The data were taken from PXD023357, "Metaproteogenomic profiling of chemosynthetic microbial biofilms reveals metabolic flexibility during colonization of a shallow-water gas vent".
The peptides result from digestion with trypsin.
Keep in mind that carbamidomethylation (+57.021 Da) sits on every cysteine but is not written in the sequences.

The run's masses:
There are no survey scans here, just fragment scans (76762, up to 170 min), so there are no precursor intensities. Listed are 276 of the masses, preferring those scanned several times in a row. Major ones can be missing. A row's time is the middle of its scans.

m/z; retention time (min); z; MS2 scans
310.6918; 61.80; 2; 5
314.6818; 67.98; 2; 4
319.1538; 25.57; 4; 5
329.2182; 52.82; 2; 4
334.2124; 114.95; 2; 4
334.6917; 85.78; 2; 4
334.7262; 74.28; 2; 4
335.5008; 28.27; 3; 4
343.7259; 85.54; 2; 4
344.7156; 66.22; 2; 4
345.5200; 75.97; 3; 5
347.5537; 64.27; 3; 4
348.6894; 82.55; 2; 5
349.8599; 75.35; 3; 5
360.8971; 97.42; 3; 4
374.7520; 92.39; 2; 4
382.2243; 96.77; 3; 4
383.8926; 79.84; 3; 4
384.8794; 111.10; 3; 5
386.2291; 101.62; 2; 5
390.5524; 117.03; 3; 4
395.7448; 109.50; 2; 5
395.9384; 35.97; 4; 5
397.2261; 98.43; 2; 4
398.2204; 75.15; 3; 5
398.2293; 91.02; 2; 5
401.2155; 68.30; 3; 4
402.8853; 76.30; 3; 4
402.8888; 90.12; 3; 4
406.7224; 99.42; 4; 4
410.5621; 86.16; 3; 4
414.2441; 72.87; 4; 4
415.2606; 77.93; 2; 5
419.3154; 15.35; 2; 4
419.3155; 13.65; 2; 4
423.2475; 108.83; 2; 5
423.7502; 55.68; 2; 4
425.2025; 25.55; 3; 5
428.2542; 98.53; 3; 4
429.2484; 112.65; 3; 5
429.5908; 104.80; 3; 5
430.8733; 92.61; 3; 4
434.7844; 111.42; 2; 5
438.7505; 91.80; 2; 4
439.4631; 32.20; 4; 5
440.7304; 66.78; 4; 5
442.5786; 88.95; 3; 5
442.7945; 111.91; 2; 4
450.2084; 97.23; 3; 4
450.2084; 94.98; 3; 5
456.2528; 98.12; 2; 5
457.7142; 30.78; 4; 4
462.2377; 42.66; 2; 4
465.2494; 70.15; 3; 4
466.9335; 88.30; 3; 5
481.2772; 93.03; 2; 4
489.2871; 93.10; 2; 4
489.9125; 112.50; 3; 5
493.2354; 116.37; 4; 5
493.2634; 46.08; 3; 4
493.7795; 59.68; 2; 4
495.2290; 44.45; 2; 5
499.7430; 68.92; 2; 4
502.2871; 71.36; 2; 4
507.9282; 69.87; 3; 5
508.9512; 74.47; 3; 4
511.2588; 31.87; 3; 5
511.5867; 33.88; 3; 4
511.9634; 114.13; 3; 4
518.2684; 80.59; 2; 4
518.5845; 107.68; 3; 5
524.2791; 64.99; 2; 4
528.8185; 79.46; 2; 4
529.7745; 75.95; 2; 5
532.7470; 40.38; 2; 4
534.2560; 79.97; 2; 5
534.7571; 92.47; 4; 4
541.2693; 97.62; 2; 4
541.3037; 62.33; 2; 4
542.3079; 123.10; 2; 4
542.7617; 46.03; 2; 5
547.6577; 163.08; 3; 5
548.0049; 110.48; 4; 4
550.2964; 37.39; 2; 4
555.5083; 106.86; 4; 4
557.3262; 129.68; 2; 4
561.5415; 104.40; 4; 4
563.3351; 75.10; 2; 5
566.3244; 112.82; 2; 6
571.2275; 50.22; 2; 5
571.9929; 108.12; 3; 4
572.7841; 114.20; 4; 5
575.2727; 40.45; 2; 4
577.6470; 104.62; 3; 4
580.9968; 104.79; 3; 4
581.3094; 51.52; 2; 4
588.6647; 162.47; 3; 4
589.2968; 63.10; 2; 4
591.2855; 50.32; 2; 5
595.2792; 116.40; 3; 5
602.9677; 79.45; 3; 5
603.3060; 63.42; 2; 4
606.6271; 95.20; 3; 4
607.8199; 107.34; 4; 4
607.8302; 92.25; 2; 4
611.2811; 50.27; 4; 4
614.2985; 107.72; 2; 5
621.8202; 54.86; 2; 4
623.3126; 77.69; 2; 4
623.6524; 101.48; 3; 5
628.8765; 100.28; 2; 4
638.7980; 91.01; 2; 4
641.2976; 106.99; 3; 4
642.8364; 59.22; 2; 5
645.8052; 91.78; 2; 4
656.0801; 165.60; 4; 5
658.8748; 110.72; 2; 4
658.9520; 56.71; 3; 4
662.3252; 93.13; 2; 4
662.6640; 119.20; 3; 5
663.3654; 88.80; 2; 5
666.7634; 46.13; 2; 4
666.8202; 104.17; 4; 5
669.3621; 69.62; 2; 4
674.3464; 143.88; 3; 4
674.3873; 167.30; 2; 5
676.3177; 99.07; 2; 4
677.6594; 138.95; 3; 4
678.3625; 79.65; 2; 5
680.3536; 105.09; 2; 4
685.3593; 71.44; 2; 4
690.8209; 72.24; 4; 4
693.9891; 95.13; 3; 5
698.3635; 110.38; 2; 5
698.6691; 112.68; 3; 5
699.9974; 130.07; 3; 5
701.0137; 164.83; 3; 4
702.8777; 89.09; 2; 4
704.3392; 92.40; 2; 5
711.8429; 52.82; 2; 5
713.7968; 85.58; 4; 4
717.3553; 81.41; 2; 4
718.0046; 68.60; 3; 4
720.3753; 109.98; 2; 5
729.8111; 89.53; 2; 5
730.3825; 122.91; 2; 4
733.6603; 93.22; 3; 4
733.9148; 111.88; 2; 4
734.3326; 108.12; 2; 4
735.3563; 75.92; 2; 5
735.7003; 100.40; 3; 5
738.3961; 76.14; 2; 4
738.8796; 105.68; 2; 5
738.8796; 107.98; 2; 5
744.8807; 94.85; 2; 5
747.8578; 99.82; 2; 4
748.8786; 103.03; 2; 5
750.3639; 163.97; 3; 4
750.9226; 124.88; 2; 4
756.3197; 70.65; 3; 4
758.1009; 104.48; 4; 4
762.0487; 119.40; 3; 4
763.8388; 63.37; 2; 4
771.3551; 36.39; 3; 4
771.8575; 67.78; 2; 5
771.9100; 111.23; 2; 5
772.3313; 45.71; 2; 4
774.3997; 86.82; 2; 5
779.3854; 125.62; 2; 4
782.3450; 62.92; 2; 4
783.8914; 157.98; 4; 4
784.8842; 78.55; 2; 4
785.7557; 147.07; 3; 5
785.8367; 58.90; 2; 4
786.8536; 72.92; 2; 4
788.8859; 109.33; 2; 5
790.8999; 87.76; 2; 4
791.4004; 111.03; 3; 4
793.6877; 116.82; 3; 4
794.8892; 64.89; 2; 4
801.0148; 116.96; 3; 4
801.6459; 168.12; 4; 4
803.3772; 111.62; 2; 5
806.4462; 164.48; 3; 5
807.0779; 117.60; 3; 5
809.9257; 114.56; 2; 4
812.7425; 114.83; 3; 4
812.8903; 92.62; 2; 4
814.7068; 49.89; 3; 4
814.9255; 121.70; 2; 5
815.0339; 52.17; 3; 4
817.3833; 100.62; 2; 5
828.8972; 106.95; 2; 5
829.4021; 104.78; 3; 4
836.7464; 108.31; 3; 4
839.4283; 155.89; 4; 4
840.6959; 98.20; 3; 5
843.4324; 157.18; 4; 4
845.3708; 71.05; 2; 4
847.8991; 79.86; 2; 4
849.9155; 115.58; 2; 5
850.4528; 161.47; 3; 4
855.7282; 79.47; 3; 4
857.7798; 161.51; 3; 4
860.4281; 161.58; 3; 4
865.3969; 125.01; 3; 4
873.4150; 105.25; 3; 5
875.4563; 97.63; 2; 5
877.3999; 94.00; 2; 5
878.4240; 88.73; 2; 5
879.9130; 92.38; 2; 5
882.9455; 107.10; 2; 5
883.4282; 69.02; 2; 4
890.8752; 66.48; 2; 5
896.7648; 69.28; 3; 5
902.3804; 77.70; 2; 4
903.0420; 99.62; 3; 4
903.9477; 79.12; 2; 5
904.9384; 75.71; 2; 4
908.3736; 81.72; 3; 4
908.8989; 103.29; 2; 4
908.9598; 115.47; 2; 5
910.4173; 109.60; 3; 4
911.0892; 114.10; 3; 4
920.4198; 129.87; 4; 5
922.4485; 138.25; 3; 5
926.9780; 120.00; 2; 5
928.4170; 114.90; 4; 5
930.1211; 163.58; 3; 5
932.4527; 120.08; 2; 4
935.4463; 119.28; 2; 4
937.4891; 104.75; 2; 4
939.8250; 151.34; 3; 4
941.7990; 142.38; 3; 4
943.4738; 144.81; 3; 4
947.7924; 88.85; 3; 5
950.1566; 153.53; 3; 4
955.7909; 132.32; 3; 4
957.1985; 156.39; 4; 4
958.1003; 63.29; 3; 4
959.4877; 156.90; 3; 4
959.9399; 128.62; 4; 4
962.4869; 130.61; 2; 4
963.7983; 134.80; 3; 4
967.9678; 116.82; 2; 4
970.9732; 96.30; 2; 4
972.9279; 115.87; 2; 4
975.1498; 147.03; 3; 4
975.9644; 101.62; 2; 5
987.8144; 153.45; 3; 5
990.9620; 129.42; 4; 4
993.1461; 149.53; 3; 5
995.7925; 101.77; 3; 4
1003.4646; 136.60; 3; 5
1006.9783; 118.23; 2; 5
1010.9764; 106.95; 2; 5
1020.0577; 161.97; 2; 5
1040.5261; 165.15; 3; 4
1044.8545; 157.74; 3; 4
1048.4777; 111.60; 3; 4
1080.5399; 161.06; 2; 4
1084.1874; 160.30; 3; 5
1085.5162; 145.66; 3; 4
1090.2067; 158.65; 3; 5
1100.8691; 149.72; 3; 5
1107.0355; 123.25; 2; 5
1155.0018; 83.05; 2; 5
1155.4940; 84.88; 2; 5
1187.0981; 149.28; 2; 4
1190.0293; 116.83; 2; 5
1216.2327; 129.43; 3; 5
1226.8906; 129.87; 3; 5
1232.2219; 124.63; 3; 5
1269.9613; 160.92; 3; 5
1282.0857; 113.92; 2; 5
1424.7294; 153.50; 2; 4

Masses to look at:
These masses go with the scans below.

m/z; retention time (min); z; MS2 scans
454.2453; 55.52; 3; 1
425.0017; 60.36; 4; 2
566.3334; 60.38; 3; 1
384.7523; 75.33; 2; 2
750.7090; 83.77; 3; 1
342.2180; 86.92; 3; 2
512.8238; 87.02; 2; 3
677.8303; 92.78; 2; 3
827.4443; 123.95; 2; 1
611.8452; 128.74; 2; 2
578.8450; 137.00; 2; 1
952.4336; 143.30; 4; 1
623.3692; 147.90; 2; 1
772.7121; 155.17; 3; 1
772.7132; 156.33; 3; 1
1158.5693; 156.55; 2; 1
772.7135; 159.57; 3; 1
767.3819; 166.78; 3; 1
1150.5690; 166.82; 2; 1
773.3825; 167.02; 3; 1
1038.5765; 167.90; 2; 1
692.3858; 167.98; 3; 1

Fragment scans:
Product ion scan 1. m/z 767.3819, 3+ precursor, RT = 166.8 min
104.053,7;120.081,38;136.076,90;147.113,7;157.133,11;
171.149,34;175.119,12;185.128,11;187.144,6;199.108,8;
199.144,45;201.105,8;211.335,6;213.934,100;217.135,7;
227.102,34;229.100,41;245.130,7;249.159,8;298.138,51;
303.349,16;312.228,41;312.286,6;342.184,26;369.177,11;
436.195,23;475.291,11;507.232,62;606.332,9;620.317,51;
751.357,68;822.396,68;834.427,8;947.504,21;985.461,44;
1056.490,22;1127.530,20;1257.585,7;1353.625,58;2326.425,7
Labelled peaks: 175.119 -> y1, 436.195 -> y3, 507.232 -> y4, 620.317 -> y5, 751.357 -> y6, 822.396 -> y7, 985.461 -> y8, 1056.490 -> y9, 1127.530 -> y10, 1353.625 -> y12, 199.144 -> b2, 312.228 -> b3, 475.291 -> b4, 606.332 -> b5, 834.427 -> b7, 947.504 -> b8, 171.149 -> a2, 157.133 -> int(LA-CO), 185.128 -> int(LA), 199.108 -> int(PE-CO), 201.105 -> int(MP-CO), 217.135 -> int(MI-CO), 227.102 -> int(PE), 229.100 -> int(MP), 245.130 -> int(MI), 298.138 -> int(PEA), 342.184 -> int(PMI), 369.177 -> int(PEAA), 104.053 -> Imm-M, 136.076 -> Imm-Y
Putative peptide: VVLYMPMIPEAAYAMLACTR (99%)

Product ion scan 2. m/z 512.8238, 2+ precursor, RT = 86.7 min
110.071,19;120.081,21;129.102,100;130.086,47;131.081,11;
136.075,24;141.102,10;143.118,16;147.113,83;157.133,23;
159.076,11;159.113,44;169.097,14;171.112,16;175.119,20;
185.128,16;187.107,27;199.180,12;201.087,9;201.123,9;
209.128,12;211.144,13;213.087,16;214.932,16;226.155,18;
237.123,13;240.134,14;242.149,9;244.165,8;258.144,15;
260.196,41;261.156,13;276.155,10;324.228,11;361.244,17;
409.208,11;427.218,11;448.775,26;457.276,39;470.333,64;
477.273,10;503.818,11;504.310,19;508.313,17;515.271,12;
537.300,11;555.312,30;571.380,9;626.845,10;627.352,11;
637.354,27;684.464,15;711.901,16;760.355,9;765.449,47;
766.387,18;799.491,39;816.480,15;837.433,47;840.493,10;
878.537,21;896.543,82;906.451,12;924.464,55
Labelled peaks: 147.113 -> y1, 260.196 -> y2, 470.333 -> y4, 571.380 -> y5, 684.464 -> y6, 799.491 -> y7, 896.543 -> y8, 448.775 -> y8²⁺, 226.155 -> b2, 555.312 -> b5, 765.449 -> b7, 878.537 -> b8, 129.102 -> y1-H2O, 130.086 -> y1-NH3, 209.128 -> b2-NH3, 537.300 -> b5-H2O, 503.818 -> p-H2O²⁺, 504.310 -> p-NH3²⁺, 324.228 -> int(PLL), 427.218 -> int(PDLT), 637.354 -> int(PDLTPL)
Putative peptide: KPDLTPLLK (50%) / KPDLTPLIK (50%)
Mass alone cannot separate the I and L versions.

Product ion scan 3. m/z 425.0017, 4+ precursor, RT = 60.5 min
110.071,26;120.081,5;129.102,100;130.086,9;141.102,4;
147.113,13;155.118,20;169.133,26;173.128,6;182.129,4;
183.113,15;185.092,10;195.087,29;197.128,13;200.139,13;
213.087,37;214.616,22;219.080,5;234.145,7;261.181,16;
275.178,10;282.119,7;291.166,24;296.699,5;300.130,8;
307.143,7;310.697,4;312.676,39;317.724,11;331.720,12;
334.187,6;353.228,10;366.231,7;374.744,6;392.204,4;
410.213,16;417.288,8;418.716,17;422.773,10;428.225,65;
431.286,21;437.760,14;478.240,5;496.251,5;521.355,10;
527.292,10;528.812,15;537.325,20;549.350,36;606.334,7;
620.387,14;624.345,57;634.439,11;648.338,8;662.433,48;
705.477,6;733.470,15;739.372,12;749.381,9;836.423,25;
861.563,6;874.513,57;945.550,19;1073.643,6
Labelled peaks: 147.113 -> y1, 234.145 -> y2, 291.166 -> y3, 428.225 -> y4, 214.616 -> y4²⁺, 527.292 -> y5, 624.345 -> y6, 312.676 -> y6²⁺, 739.372 -> y7, 836.423 -> y8, 418.716 -> y8²⁺, 200.139 -> b2, 374.744 -> b7²⁺, 861.563 -> b8, 431.286 -> b8²⁺, 1073.643 -> b10, 537.325 -> b10²⁺, 129.102 -> y1-H2O, 130.086 -> y1-NH3, 410.213 -> y4-H2O, 606.334 -> y6-H2O, 182.129 -> b2-H2O, 183.113 -> b2-NH3, 366.231 -> b7-NH3²⁺, 422.773 -> b8-NH3²⁺, 528.812 -> b10-NH3²⁺, 169.133 -> int(PV-CO), 185.092 -> int(PD-CO), 195.087 -> int(HG), 197.128 -> int(PV), 213.087 -> int(PD), 282.119 -> int(HGS), 334.187 -> int(PVH), 353.228 -> int(PVR), 478.240 -> int(PVHGS), 549.350 -> int(PVRPV), 662.433 -> int(PVRPVL), 110.071 -> Imm-H
Putative peptide: KAPVRPVLPDPVHGSK (99%)

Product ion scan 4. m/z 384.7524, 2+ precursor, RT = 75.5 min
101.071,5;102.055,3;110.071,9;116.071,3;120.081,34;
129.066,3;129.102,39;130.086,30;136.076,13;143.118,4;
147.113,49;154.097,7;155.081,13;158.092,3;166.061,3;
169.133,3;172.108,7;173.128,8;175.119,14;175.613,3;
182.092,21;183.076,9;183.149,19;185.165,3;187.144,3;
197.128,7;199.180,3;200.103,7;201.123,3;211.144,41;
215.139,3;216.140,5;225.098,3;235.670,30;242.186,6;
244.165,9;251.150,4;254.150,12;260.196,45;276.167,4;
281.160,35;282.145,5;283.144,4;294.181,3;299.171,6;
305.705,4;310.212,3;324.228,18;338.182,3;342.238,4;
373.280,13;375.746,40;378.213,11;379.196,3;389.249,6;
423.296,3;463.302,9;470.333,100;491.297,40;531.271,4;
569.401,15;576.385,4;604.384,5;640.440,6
Labelled peaks: 147.113 -> y1, 260.196 -> y2, 373.280 -> y3, 470.333 -> y4, 235.670 -> y4²⁺, 569.401 -> y5, 640.440 -> y6, 200.103 -> b2, 299.171 -> b3, 129.102 -> y1-H2O, 130.086 -> y1-NH3, 242.186 -> y2-H2O, 182.092 -> b2-H2O, 183.076 -> b2-NH3, 281.160 -> b3-H2O, 282.145 -> b3-NH3, 378.213 -> b4-H2O, 379.196 -> b4-NH3, 491.297 -> b5-H2O, 604.384 -> b6-H2O, 101.071 -> a1, 172.108 -> a2, 375.746 -> p-H2O²⁺, 169.133 -> int(VP-CO), 183.149 -> int(PL-CO), 197.128 -> int(VP), 211.144 -> int(PL), 310.212 -> int(VPL), 324.228 -> int(PLL), 423.296 -> int(VPLL)
Putative peptide: QAVPLLK (50%) / QAVPLIK (50%)
Mass alone cannot separate the I and L versions.

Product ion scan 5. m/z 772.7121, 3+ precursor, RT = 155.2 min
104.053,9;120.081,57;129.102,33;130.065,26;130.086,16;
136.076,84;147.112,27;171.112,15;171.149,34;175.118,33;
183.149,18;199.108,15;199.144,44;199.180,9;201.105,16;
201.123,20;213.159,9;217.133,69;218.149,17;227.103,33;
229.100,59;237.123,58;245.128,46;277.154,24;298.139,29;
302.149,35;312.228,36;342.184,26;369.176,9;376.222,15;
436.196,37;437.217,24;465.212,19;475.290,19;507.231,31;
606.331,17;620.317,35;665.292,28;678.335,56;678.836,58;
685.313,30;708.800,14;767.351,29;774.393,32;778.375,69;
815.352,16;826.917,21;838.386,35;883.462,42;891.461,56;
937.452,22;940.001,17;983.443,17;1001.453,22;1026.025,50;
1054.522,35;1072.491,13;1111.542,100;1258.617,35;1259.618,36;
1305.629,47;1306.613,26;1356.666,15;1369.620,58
Relative to scan 1, the neutral mass is about 15.99 Da heavier. Recurring here: that scan's b2, b3, b4, b5, y1, y3, y4 and y5. Shifted by that mass: scan 1's y6 to 767.351, y7 to 838.386, y8 to 1001.453, y9 to 1072.491, y12 to 1369.620.
Labelled peaks: 175.118 -> y1, 436.196 -> y3, 507.231 -> y4, 620.317 -> y5, 767.351 -> y6, 838.386 -> y7, 1001.453 -> y8, 1072.491 -> y9, 1369.620 -> y12, 685.313 -> y12²⁺, 199.144 -> b2, 312.228 -> b3, 475.290 -> b4, 606.331 -> b5, 302.149 -> y5-NH3²⁺, 774.393 -> y7-CH4SO, 937.452 -> y8-CH4SO, 983.443 -> y8-H2O, 1305.629 -> y12-CH4SO, 171.149 -> a2, 298.139 -> int(PEA), 342.184 -> int(PMI), 369.176 -> int(PEAA), 376.222 -> int(VLY), 104.053 -> Imm-M, 136.076 -> Imm-Y
Putative peptide: VVLYMPMIPEAAYAM(ox)LACTR (99%)

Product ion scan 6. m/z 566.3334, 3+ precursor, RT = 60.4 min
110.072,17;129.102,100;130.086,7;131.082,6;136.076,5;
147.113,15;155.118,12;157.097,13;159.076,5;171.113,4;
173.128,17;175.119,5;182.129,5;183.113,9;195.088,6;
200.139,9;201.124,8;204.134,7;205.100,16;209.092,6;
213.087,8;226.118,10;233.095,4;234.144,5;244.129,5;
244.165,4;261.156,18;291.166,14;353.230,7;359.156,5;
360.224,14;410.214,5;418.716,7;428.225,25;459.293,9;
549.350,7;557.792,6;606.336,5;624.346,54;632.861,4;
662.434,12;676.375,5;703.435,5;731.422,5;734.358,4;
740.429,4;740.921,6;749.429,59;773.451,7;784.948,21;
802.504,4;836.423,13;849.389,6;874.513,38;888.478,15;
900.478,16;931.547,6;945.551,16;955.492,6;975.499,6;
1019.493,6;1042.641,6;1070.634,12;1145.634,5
The same neutral mass as scan 3, at another charge and at about the same time. Shared peaks include scan 3's b2, y1, y2, y3, y4, y6, y8 and y8²⁺.
Labelled peaks: 147.113 -> y1, 234.144 -> y2, 291.166 -> y3, 428.225 -> y4, 624.346 -> y6, 836.423 -> y8, 418.716 -> y8²⁺, 1145.634 -> y11, 749.429 -> y14²⁺, 784.948 -> y15²⁺, 200.139 -> b2, 129.102 -> y1-H2O, 130.086 -> y1-NH3, 410.214 -> y4-H2O, 606.336 -> y6-H2O, 740.429 -> y14-H2O²⁺, 740.921 -> y14-NH3²⁺, 182.129 -> b2-H2O, 183.113 -> b2-NH3, 353.230 -> int(PVR), 549.350 -> int(PVRPV), 662.434 -> int(PVRPVL), 110.072 -> Imm-H
Putative peptide: KAPVRPVLPDPVHGSK (99%)

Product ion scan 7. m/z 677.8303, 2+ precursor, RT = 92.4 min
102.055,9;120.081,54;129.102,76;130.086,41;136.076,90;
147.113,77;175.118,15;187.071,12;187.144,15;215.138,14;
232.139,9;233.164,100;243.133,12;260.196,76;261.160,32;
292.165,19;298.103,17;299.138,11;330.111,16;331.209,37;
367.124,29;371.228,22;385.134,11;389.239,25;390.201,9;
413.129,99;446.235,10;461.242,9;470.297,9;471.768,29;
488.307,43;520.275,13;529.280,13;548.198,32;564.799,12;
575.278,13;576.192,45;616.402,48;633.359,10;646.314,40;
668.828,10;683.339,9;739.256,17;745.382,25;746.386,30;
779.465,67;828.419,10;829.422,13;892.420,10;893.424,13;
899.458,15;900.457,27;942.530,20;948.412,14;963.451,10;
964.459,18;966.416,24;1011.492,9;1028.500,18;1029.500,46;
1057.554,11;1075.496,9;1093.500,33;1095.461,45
Labelled peaks: 175.118 -> y1, 232.139 -> y2, 331.209 -> y3, 446.235 -> y4, 575.278 -> y5, 646.314 -> y6, 745.382 -> y7, 892.420 -> y8, 963.451 -> y9, 261.160 -> b2, 390.201 -> b3, 461.242 -> b4, 828.419 -> y8-CH4SO, 899.458 -> y9-CH4SO, 1028.500 -> y10-CH4SO, 233.164 -> a2, 102.055 -> Imm-E, 120.081 -> Imm-F, 746.386 -> y7 iso1, 829.422 -> y8-CH4SO iso1, 893.424 -> y8 iso1, 900.457 -> y9-CH4SO iso1, 964.459 -> y9 iso1, 1029.500 -> y10-CH4SO iso1
Putative peptide: FIEAM(ox)VAEDVGR as its M+2 isotope (99%)

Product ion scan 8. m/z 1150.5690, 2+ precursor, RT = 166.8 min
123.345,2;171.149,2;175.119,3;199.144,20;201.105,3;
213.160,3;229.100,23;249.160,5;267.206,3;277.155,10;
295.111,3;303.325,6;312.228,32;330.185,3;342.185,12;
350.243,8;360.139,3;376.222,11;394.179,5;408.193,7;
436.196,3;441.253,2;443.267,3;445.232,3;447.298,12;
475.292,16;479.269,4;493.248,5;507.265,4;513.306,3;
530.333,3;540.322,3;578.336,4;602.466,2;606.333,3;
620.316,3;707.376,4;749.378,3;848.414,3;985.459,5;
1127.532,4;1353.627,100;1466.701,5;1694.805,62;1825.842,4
The same neutral mass as scan 1, at another charge and at about the same time. Recurring here: scan 1's b4, b5, y1, y3, y5, y8, y10 and y12.
Labelled peaks: 175.119 -> y1, 436.196 -> y3, 620.316 -> y5, 985.459 -> y8, 1127.532 -> y10, 1353.627 -> y12, 1466.701 -> y13, 1694.805 -> y15, 1825.842 -> y16, 199.144 -> b2, 312.228 -> b3, 475.292 -> b4, 606.333 -> b5, 171.149 -> a2, 447.298 -> a4, 578.336 -> a5, 201.105 -> int(MP-CO), 213.160 -> int(VL), 229.100 -> int(MP), 249.160 -> int(LY-CO), 277.155 -> int(LY), 295.111 -> int(YM), 342.185 -> int(PMI), 360.139 -> int(MPM), 376.222 -> int(VLY), 408.193 -> int(LYM), 507.265 -> int(VLYM)
Putative peptide: VVLYMPMIPEAAYAMLACTR (99%)

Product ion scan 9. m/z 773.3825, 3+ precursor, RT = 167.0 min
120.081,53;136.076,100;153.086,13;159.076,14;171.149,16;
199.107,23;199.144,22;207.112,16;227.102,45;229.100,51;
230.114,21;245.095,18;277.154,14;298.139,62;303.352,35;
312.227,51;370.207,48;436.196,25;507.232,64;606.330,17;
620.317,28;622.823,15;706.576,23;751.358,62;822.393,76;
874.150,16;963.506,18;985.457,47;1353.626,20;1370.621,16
Labelled peaks: 436.196 -> y3, 507.232 -> y4, 620.317 -> y5, 751.358 -> y6, 822.393 -> y7, 985.457 -> y8, 1353.626 -> y12, 199.144 -> b2, 312.227 -> b3, 606.330 -> b5, 963.506 -> b8, 171.149 -> a2, 199.107 -> int(PE-CO), 227.102 -> int(PE), 229.100 -> int(MP), 245.095 -> int(PM(ox)), 277.154 -> int(LY), 298.139 -> int(PEA), 136.076 -> Imm-Y
Putative peptide: VVLYMPM(ox)IPEAAYAMLACTR as its M+2 isotope (85%) / VVLYM(ox)PMIPEAAYAMLACTR as its M+2 isotope (5%) / VVLYMP(ox)MIPEAAYAMLACTR as its M+2 isotope (5%)
These differ only in where the modification sits.

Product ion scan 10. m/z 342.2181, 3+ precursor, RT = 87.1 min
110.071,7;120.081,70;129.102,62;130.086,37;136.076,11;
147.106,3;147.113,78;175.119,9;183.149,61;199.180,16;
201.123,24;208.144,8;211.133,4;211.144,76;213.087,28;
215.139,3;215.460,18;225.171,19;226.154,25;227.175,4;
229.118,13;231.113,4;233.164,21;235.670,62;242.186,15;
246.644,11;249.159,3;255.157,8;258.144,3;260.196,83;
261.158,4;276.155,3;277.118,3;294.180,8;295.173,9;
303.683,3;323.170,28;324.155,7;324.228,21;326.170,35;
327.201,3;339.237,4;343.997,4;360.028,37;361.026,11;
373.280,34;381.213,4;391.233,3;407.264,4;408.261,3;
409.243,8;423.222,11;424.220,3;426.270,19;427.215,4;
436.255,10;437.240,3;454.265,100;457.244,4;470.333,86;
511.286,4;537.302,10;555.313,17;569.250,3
Labelled peaks: 147.113 -> y1, 260.196 -> y2, 373.280 -> y3, 470.333 -> y4, 235.670 -> y4²⁺, 226.154 -> b2, 454.265 -> b4, 555.313 -> b5, 129.102 -> y1-H2O, 130.086 -> y1-NH3, 242.186 -> y2-H2O, 208.144 -> b2-H2O, 323.170 -> b3-H2O, 324.155 -> b3-NH3, 436.255 -> b4-H2O, 437.240 -> b4-NH3, 537.302 -> b5-H2O, 426.270 -> a4, 183.149 -> int(PL-CO), 199.180 -> int(LL-CO), 201.123 -> int(DL-CO), 211.144 -> int(PL), 213.087 -> int(PD), 215.139 -> int(LT), 227.175 -> int(LL), 229.118 -> int(DL), 324.228 -> int(PLL), 326.170 -> int(PDL), 427.215 -> int(PDLT)
Putative peptide: KPDLTPLLK (50%) / KPDLTPLIK (50%)
Mass alone cannot separate the I and L versions.

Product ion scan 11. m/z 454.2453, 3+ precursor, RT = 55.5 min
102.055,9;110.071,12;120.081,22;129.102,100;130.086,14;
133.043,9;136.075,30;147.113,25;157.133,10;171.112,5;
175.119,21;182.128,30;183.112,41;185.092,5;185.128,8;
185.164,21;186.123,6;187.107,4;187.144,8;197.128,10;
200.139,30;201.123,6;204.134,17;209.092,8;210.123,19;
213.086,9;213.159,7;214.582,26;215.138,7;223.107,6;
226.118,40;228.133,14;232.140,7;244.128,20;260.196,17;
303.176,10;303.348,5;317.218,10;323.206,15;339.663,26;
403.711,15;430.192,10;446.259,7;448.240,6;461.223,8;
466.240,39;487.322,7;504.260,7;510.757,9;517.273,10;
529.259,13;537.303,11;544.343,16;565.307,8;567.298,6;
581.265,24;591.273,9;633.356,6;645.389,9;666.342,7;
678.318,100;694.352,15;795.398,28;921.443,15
Labelled peaks: 175.119 -> y1, 232.140 -> y2, 303.176 -> y3, 466.240 -> y4, 581.265 -> y5, 678.318 -> y6, 339.663 -> y6²⁺, 403.711 -> y7²⁺, 921.443 -> y8, 461.223 -> y8²⁺, 510.757 -> y9²⁺, 567.298 -> y10²⁺, 228.133 -> b2, 210.123 -> b2-H2O, 323.206 -> b3-H2O, 537.303 -> b5-H2O, 200.139 -> a2, 136.075 -> Imm-Y
Putative peptide: QVLVDKPDYAGR (99%)

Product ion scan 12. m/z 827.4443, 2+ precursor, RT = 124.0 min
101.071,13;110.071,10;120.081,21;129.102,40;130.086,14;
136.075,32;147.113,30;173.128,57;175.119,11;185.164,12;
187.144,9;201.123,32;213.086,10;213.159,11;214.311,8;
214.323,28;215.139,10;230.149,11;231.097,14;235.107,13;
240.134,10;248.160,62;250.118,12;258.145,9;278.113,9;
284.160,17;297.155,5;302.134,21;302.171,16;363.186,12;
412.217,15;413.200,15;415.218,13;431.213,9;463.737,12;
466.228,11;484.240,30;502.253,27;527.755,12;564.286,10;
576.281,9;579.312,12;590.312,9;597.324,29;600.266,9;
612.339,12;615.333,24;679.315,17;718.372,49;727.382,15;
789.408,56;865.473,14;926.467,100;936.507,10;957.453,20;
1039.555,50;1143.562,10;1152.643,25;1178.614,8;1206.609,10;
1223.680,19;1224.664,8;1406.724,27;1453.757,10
Labelled peaks: 147.113 -> y1, 248.160 -> y2, 363.186 -> y3, 590.312 -> y5, 718.372 -> y7, 789.408 -> y8, 926.467 -> y9, 463.737 -> y9²⁺, 1039.555 -> y10, 1152.643 -> y11, 1223.680 -> y12, 612.339 -> y12²⁺, 1453.757 -> y14, 727.382 -> y14²⁺, 201.123 -> b2, 302.171 -> b3, 431.213 -> b4, 502.253 -> b5, 615.333 -> b6, 865.473 -> b8, 936.507 -> b9, 1178.614 -> b12, 1406.724 -> b14, 129.102 -> y1-H2O, 130.086 -> y1-NH3, 230.149 -> y2-H2O, 284.160 -> b3-H2O, 413.200 -> b4-H2O, 484.240 -> b5-H2O, 597.324 -> b6-H2O, 173.128 -> a2, 187.144 -> int(LT-CO), 213.086 -> int(TE-H2O), 215.139 -> int(LT), 231.097 -> int(TE), 302.134 -> int(TEA), 415.218 -> int(LTEA), 110.071 -> Imm-H
Putative peptide: SLTEALIHAGANLDTK (99%)

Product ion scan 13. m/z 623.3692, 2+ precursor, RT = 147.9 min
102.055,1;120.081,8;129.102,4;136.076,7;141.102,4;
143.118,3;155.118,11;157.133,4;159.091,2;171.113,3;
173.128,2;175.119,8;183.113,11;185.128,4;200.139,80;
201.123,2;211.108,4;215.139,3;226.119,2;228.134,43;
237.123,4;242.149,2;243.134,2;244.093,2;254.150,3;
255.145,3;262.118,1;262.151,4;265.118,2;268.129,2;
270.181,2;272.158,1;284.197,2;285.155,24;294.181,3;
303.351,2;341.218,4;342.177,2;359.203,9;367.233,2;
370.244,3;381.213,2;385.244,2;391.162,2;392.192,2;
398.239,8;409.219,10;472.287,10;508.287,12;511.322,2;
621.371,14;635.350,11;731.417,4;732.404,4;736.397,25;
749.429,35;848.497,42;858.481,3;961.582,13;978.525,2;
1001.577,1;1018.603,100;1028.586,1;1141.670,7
Labelled peaks: 175.119 -> y1, 262.151 -> y2, 409.219 -> y3, 508.287 -> y4, 621.371 -> y5, 749.429 -> y6, 848.497 -> y7, 961.582 -> y8, 1018.603 -> y9, 228.134 -> b2, 285.155 -> b3, 398.239 -> b4, 392.192 -> y3-NH3, 731.417 -> y6-H2O, 732.404 -> y6-NH3, 472.287 -> y8-H2O²⁺, 1001.577 -> y9-NH3, 211.108 -> b2-NH3, 268.129 -> b3-NH3, 381.213 -> b4-NH3, 200.139 -> a2, 370.244 -> a4, 143.118 -> int(IG-CO), 171.113 -> int(IG), 242.149 -> int(QL), 270.181 -> int(GLV), 284.197 -> int(IGL), 341.218 -> int(LVQ), 120.081 -> Imm-F
Putative peptide: NIGLVQLVFSR (99%)

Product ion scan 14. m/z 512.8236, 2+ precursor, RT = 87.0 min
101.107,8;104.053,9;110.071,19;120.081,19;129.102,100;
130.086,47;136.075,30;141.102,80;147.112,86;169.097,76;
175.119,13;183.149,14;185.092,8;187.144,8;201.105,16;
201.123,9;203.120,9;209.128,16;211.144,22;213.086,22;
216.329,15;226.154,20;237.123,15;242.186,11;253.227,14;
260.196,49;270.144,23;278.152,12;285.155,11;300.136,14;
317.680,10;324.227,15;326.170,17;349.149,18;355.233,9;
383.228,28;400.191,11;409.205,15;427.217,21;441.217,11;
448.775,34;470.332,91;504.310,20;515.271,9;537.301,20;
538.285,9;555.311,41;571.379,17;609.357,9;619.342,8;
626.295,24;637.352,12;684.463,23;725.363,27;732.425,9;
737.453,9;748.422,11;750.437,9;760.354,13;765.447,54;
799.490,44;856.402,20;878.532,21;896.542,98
Labelled peaks: 147.112 -> y1, 260.196 -> y2, 470.332 -> y4, 571.379 -> y5, 684.463 -> y6, 799.490 -> y7, 896.542 -> y8, 448.775 -> y8²⁺, 226.154 -> b2, 555.311 -> b5, 765.447 -> b7, 383.228 -> b7²⁺, 878.532 -> b8, 129.102 -> y1-H2O, 130.086 -> y1-NH3, 242.186 -> y2-H2O, 209.128 -> b2-NH3, 537.301 -> b5-H2O, 538.285 -> b5-NH3, 317.680 -> b6-H2O²⁺, 748.422 -> b7-NH3, 101.107 -> a1, 737.453 -> a7, 504.310 -> p-NH3²⁺, 183.149 -> int(PL-CO), 185.092 -> int(PD-CO), 211.144 -> int(PL), 213.086 -> int(PD), 324.227 -> int(PLL), 326.170 -> int(PDL), 427.217 -> int(PDLT), 637.352 -> int(PDLTPL)
Putative peptide: KPDLTPLLK (50%) / KPDLTPLIK (50%)
Mass alone cannot separate the I and L versions.

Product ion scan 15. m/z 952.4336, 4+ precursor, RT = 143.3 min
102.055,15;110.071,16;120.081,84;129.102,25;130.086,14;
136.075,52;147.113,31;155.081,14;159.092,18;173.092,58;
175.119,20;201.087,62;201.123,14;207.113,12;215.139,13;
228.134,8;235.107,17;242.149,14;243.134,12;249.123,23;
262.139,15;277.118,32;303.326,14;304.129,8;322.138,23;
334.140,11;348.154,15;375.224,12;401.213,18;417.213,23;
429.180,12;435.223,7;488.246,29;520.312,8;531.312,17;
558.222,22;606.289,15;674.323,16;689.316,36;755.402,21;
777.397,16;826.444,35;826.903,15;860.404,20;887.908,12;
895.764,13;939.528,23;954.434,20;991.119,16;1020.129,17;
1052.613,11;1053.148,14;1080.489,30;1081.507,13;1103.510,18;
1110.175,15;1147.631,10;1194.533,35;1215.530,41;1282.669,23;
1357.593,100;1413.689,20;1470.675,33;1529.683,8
Labelled peaks: 147.113 -> y1, 262.139 -> y2, 375.224 -> y3, 531.312 -> y5, 755.402 -> y7, 826.444 -> y8, 939.528 -> y9, 1052.613 -> y10, 1282.669 -> y12, 1413.689 -> y13, 860.404 -> y22³⁺, 1110.175 -> y29³⁺, 201.087 -> b2, 348.154 -> b3, 129.102 -> y1-H2O, 130.086 -> y1-NH3, 826.903 -> y15-NH3²⁺, 173.092 -> a2, 334.140 -> int(FEG), 102.055 -> Imm-E, 110.071 -> Imm-H, 120.081 -> Imm-F, 136.075 -> Imm-Y
Putative peptide: AEFEGN(deam)VSFDECSKEEYIKQMDDLLASHGVLDK as its M+2 isotope (55%) / AEFEGNVSFDECSKEEYIKQ(deam)MDDLLASHGVLDK as its M+2 isotope (25%) / AEFEGNVSFDECSKEEYIKQMDDLLASHGVLDK as its M+3 isotope (10%)
A deamidated peptide is hard to tell from a heavier isotope of the unmodified one.

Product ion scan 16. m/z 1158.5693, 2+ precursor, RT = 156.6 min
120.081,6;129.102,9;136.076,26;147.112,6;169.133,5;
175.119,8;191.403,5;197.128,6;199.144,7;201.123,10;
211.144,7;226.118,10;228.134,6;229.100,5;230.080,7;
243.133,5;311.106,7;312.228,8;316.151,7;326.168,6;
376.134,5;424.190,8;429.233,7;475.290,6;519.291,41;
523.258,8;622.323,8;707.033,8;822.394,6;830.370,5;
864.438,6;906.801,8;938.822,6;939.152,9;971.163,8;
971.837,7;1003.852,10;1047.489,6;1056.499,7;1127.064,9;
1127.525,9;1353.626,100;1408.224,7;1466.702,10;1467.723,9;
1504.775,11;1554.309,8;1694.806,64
The same neutral mass as scan 5, in a different charge state. A modification may sit on another residue here, which would move the fragments between the two sites. Recurring here: that scan's b2, b3, b4 and y1.
Labelled peaks: 175.119 -> y1, 822.394 -> y7, 1056.499 -> y9, 1127.525 -> y10, 1353.626 -> y12, 1466.702 -> y13, 1694.806 -> y15, 199.144 -> b2, 312.228 -> b3, 475.290 -> b4, 622.323 -> b5, 211.144 -> int(IP), 229.100 -> int(PM), 311.106 -> int(YM(ox)), 376.134 -> int(M(ox)PM), 424.190 -> int(LYM(ox)), 523.258 -> int(VLYM(ox)), 136.076 -> Imm-Y
Putative peptide: VVLYM(ox)PMIPEAAYAMLACTR (99%)

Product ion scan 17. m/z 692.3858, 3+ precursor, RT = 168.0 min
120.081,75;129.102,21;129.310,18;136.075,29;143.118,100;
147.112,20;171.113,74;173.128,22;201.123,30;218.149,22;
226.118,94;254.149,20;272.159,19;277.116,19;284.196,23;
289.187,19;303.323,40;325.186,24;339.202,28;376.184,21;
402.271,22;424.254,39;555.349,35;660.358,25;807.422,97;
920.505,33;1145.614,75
Labelled peaks: 147.112 -> y1, 218.149 -> y2, 289.187 -> y3, 402.271 -> y4, 660.358 -> y6, 807.422 -> y7, 920.505 -> y8, 1145.614 -> y10, 171.113 -> b2, 284.196 -> b3, 555.349 -> b6, 129.102 -> y1-H2O, 201.123 -> y2-NH3, 272.159 -> y3-NH3, 424.254 -> b5-H2O, 143.118 -> a2, 226.118 -> int(PQ), 277.116 -> int(FE), 339.202 -> int(PQI), 376.184 -> int(IFD), 120.081 -> Imm-F
Putative peptide: AVLSAIIFDPQIFEELAAK (99%)

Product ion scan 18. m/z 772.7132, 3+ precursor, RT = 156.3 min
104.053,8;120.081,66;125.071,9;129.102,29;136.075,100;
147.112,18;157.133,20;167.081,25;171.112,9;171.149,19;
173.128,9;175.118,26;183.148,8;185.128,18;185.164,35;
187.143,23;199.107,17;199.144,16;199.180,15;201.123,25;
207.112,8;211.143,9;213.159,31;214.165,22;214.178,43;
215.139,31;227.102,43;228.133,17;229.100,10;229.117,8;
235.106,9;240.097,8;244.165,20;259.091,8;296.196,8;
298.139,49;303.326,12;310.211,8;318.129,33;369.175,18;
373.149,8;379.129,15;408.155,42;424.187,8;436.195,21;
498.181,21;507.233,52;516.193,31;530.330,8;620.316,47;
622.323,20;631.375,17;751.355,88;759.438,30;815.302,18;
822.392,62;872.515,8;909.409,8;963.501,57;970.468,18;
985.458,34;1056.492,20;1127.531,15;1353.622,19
Same precursor as scan 5. A modification may sit on another residue here, which would move the fragments between the two sites. Shared peaks include that scan's b2, y1, y3, y4 and y5.
Labelled peaks: 175.118 -> y1, 436.195 -> y3, 507.233 -> y4, 620.316 -> y5, 751.355 -> y6, 822.392 -> y7, 985.458 -> y8, 1056.492 -> y9, 1127.531 -> y10, 1353.622 -> y12, 199.144 -> b2, 622.323 -> b5, 963.501 -> b8, 171.149 -> a2, 298.139 -> int(PEA), 369.175 -> int(PEAA), 408.155 -> int(YM(ox)P), 424.187 -> int(LYM(ox)), 104.053 -> Imm-M, 136.075 -> Imm-Y
Putative peptide: VVLYM(ox)PMIPEAAYAMLACTR (95%)

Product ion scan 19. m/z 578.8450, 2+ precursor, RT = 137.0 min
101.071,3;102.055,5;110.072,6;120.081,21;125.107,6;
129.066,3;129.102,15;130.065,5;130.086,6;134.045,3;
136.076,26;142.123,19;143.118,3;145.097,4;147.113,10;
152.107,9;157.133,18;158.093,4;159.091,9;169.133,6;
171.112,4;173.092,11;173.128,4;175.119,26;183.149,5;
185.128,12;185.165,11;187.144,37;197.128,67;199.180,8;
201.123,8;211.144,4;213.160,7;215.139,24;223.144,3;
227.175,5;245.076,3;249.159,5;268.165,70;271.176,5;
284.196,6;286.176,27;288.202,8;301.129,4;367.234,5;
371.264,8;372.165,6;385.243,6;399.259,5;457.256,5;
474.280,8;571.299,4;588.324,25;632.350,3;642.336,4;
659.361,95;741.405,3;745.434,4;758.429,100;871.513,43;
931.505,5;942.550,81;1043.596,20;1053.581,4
Labelled peaks: 175.119 -> y1, 288.202 -> y2, 474.280 -> y3, 588.324 -> y4, 659.361 -> y5, 758.429 -> y6, 871.513 -> y7, 942.550 -> y8, 1043.596 -> y9, 215.139 -> b2, 286.176 -> b3, 399.259 -> b4, 158.093 -> y1-NH3, 271.176 -> y2-NH3, 457.256 -> y3-NH3, 571.299 -> y4-NH3, 642.336 -> y5-NH3, 741.405 -> y6-NH3, 197.128 -> b2-H2O, 268.165 -> b3-H2O, 187.144 -> a2, 371.264 -> a4, 143.118 -> int(VA-CO), 145.097 -> int(TA-CO), 157.133 -> int(AL-CO), 171.112 -> int(VA), 173.092 -> int(TA), 185.128 -> int(AL), 185.165 -> int(LV-CO), 213.160 -> int(LV), 284.196 -> int(ALV), 301.129 -> int(NW), 372.165 -> int(ANW), 385.243 -> int(TALV), 159.091 -> Imm-W
Putative peptide: LTALVANWIR (99%)

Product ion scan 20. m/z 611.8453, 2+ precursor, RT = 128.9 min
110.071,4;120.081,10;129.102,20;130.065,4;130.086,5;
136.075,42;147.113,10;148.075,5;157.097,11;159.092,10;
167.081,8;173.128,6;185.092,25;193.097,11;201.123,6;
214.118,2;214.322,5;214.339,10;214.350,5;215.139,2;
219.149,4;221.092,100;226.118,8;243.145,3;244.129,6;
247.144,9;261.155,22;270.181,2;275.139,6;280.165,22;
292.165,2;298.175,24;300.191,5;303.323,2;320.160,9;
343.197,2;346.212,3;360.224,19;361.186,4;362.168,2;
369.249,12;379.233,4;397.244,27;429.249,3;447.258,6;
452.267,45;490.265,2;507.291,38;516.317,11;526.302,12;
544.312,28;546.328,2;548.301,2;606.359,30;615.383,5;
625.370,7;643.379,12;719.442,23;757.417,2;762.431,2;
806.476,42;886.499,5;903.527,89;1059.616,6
Labelled peaks: 147.113 -> y1, 261.155 -> y2, 360.224 -> y3, 507.291 -> y4, 606.359 -> y5, 719.442 -> y6, 806.476 -> y7, 903.527 -> y8, 452.267 -> y8²⁺, 1059.616 -> y10, 221.092 -> b2, 320.160 -> b3, 129.102 -> y1-H2O, 130.086 -> y1-NH3, 243.145 -> y2-H2O, 244.129 -> y2-NH3, 343.197 -> y3-NH3, 490.265 -> y4-NH3, 886.499 -> y8-NH3, 193.097 -> a2, 292.165 -> a3, 157.097 -> int(GV), 167.081 -> int(PS-H2O), 173.128 -> int(SL-CO), 185.092 -> int(PS), 201.123 -> int(SL), 214.118 -> int(VN), 219.149 -> int(VF-CO), 247.144 -> int(VF), 280.165 -> int(PSL-H2O), 298.175 -> int(PSL), 300.191 -> int(SLV), 346.212 -> int(VFV), 361.186 -> int(FVN), 397.244 -> int(VPSL), 447.258 -> int(SLVF), 544.312 -> int(PSLVF), 643.379 -> int(PSLVFV), 120.081 -> Imm-F, 136.075 -> Imm-Y
Putative peptide: YGVPSLVFVNK (50%) / YGVPSIVFVNK (50%)
Mass alone cannot separate the I and L versions.

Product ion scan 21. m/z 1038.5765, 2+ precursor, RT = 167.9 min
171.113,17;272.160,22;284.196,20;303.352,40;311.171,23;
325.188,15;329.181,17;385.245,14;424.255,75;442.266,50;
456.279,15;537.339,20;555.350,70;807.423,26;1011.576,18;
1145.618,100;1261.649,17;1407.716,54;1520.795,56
Labelled peaks: 807.423 -> y7, 1145.618 -> y10, 1407.716 -> y12, 1520.795 -> y13, 171.113 -> b2, 284.196 -> b3, 442.266 -> b5, 555.350 -> b6, 272.160 -> y3-NH3, 385.245 -> y4-NH3, 424.255 -> b5-H2O, 537.339 -> b6-H2O
Putative peptide: AVLSAIIFDPQIFEELAAK as its M+1 isotope (90%)

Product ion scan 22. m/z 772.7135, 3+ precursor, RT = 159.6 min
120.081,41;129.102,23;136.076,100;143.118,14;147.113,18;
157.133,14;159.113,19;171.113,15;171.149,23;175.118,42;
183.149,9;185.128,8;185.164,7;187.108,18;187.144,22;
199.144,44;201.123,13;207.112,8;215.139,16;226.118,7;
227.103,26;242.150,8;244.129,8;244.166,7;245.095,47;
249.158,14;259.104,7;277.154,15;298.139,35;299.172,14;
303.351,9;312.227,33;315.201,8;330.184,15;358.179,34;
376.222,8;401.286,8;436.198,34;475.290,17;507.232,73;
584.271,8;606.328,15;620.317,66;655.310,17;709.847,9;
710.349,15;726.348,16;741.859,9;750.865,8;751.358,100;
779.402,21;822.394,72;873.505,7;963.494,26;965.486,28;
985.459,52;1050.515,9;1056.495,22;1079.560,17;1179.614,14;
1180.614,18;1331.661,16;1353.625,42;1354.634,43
Same precursor as scan 18, but 3 min later. A modification may sit on another residue here, which would move the fragments between the two sites. Shared peaks include that scan's y3, y4, y5, y6, y7, y8, y9 and y12.
Labelled peaks: 175.118 -> y1, 436.198 -> y3, 507.232 -> y4, 620.317 -> y5, 751.358 -> y6, 822.394 -> y7, 985.459 -> y8, 1056.495 -> y9, 1353.625 -> y12, 199.144 -> b2, 312.227 -> b3, 475.290 -> b4, 606.328 -> b5, 963.494 -> b8, 1331.661 -> b12, 171.149 -> a2, 157.133 -> int(LA-CO), 185.128 -> int(LA), 227.103 -> int(PE), 245.095 -> int(PM(ox)), 249.158 -> int(LY-CO), 277.154 -> int(LY), 298.139 -> int(PEA), 358.179 -> int(PM(ox)I), 376.222 -> int(VLY), 584.271 -> int(PM(ox)IPE), 655.310 -> int(PM(ox)IPEA), 136.076 -> Imm-Y, 1354.634 -> y12 iso1
Putative peptide: VVLYMPM(ox)IPEAAYAMLACTR (95%)

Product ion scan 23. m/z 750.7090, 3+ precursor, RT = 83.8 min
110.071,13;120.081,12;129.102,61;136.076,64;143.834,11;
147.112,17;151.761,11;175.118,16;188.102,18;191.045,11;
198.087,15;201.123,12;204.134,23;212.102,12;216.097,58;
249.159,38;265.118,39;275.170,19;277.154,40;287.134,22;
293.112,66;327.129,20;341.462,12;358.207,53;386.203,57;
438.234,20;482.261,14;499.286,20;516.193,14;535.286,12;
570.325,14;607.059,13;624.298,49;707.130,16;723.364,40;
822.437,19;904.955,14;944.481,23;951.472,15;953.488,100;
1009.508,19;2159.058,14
Labelled peaks: 147.112 -> y1, 204.134 -> y2, 275.170 -> y3, 438.234 -> y4, 624.298 -> y6, 723.364 -> y7, 822.437 -> y8, 951.472 -> y9, 904.955 -> y16²⁺, 953.488 -> y17²⁺, 216.097 -> b2, 129.102 -> y1-H2O, 944.481 -> y17-H2O²⁺, 198.087 -> b2-H2O, 327.129 -> b3-H2O, 188.102 -> a2, 212.102 -> int(PN), 265.118 -> int(TY), 293.112 -> int(Q(deam)Y), 110.071 -> Imm-H, 136.076 -> Imm-Y
Putative peptide: NTEPNTHTYKLEVVGQ(deam)YAGK (98%)

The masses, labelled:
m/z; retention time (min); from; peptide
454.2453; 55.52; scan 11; QVLVDKPDYAGR
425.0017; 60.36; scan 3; KAPVRPVLPDPVHGSK
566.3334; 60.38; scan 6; KAPVRPVLPDPVHGSK
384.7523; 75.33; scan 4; QAVPLLK (I or L uncertain)
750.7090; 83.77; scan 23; NTEPNTHTYKLEVVGQ(deam)YAGK
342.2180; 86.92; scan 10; KPDLTPLLK (I or L uncertain)
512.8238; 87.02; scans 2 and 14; KPDLTPLLK (I or L uncertain)
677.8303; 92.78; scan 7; FIEAM(ox)VAEDVGR as its M+2 isotope
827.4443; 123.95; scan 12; SLTEALIHAGANLDTK
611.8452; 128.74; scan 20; YGVPSLVFVNK (I or L uncertain)
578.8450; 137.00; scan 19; LTALVANWIR
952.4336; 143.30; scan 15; AEFEGN(deam)VSFDECSKEEYIKQMDDLLASHGVLDK as its M+2 isotope (uncertain)
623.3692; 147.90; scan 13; NIGLVQLVFSR
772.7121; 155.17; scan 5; VVLYMPMIPEAAYAM(ox)LACTR
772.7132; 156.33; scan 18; VVLYM(ox)PMIPEAAYAMLACTR
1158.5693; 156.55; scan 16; VVLYM(ox)PMIPEAAYAMLACTR
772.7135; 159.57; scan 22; VVLYMPM(ox)IPEAAYAMLACTR
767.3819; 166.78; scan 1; VVLYMPMIPEAAYAMLACTR
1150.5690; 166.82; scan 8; VVLYMPMIPEAAYAMLACTR
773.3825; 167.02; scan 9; VVLYMPM(ox)IPEAAYAMLACTR as its M+2 isotope (site uncertain)
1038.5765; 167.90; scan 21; AVLSAIIFDPQIFEELAAK as its M+1 isotope
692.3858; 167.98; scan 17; AVLSAIIFDPQIFEELAAK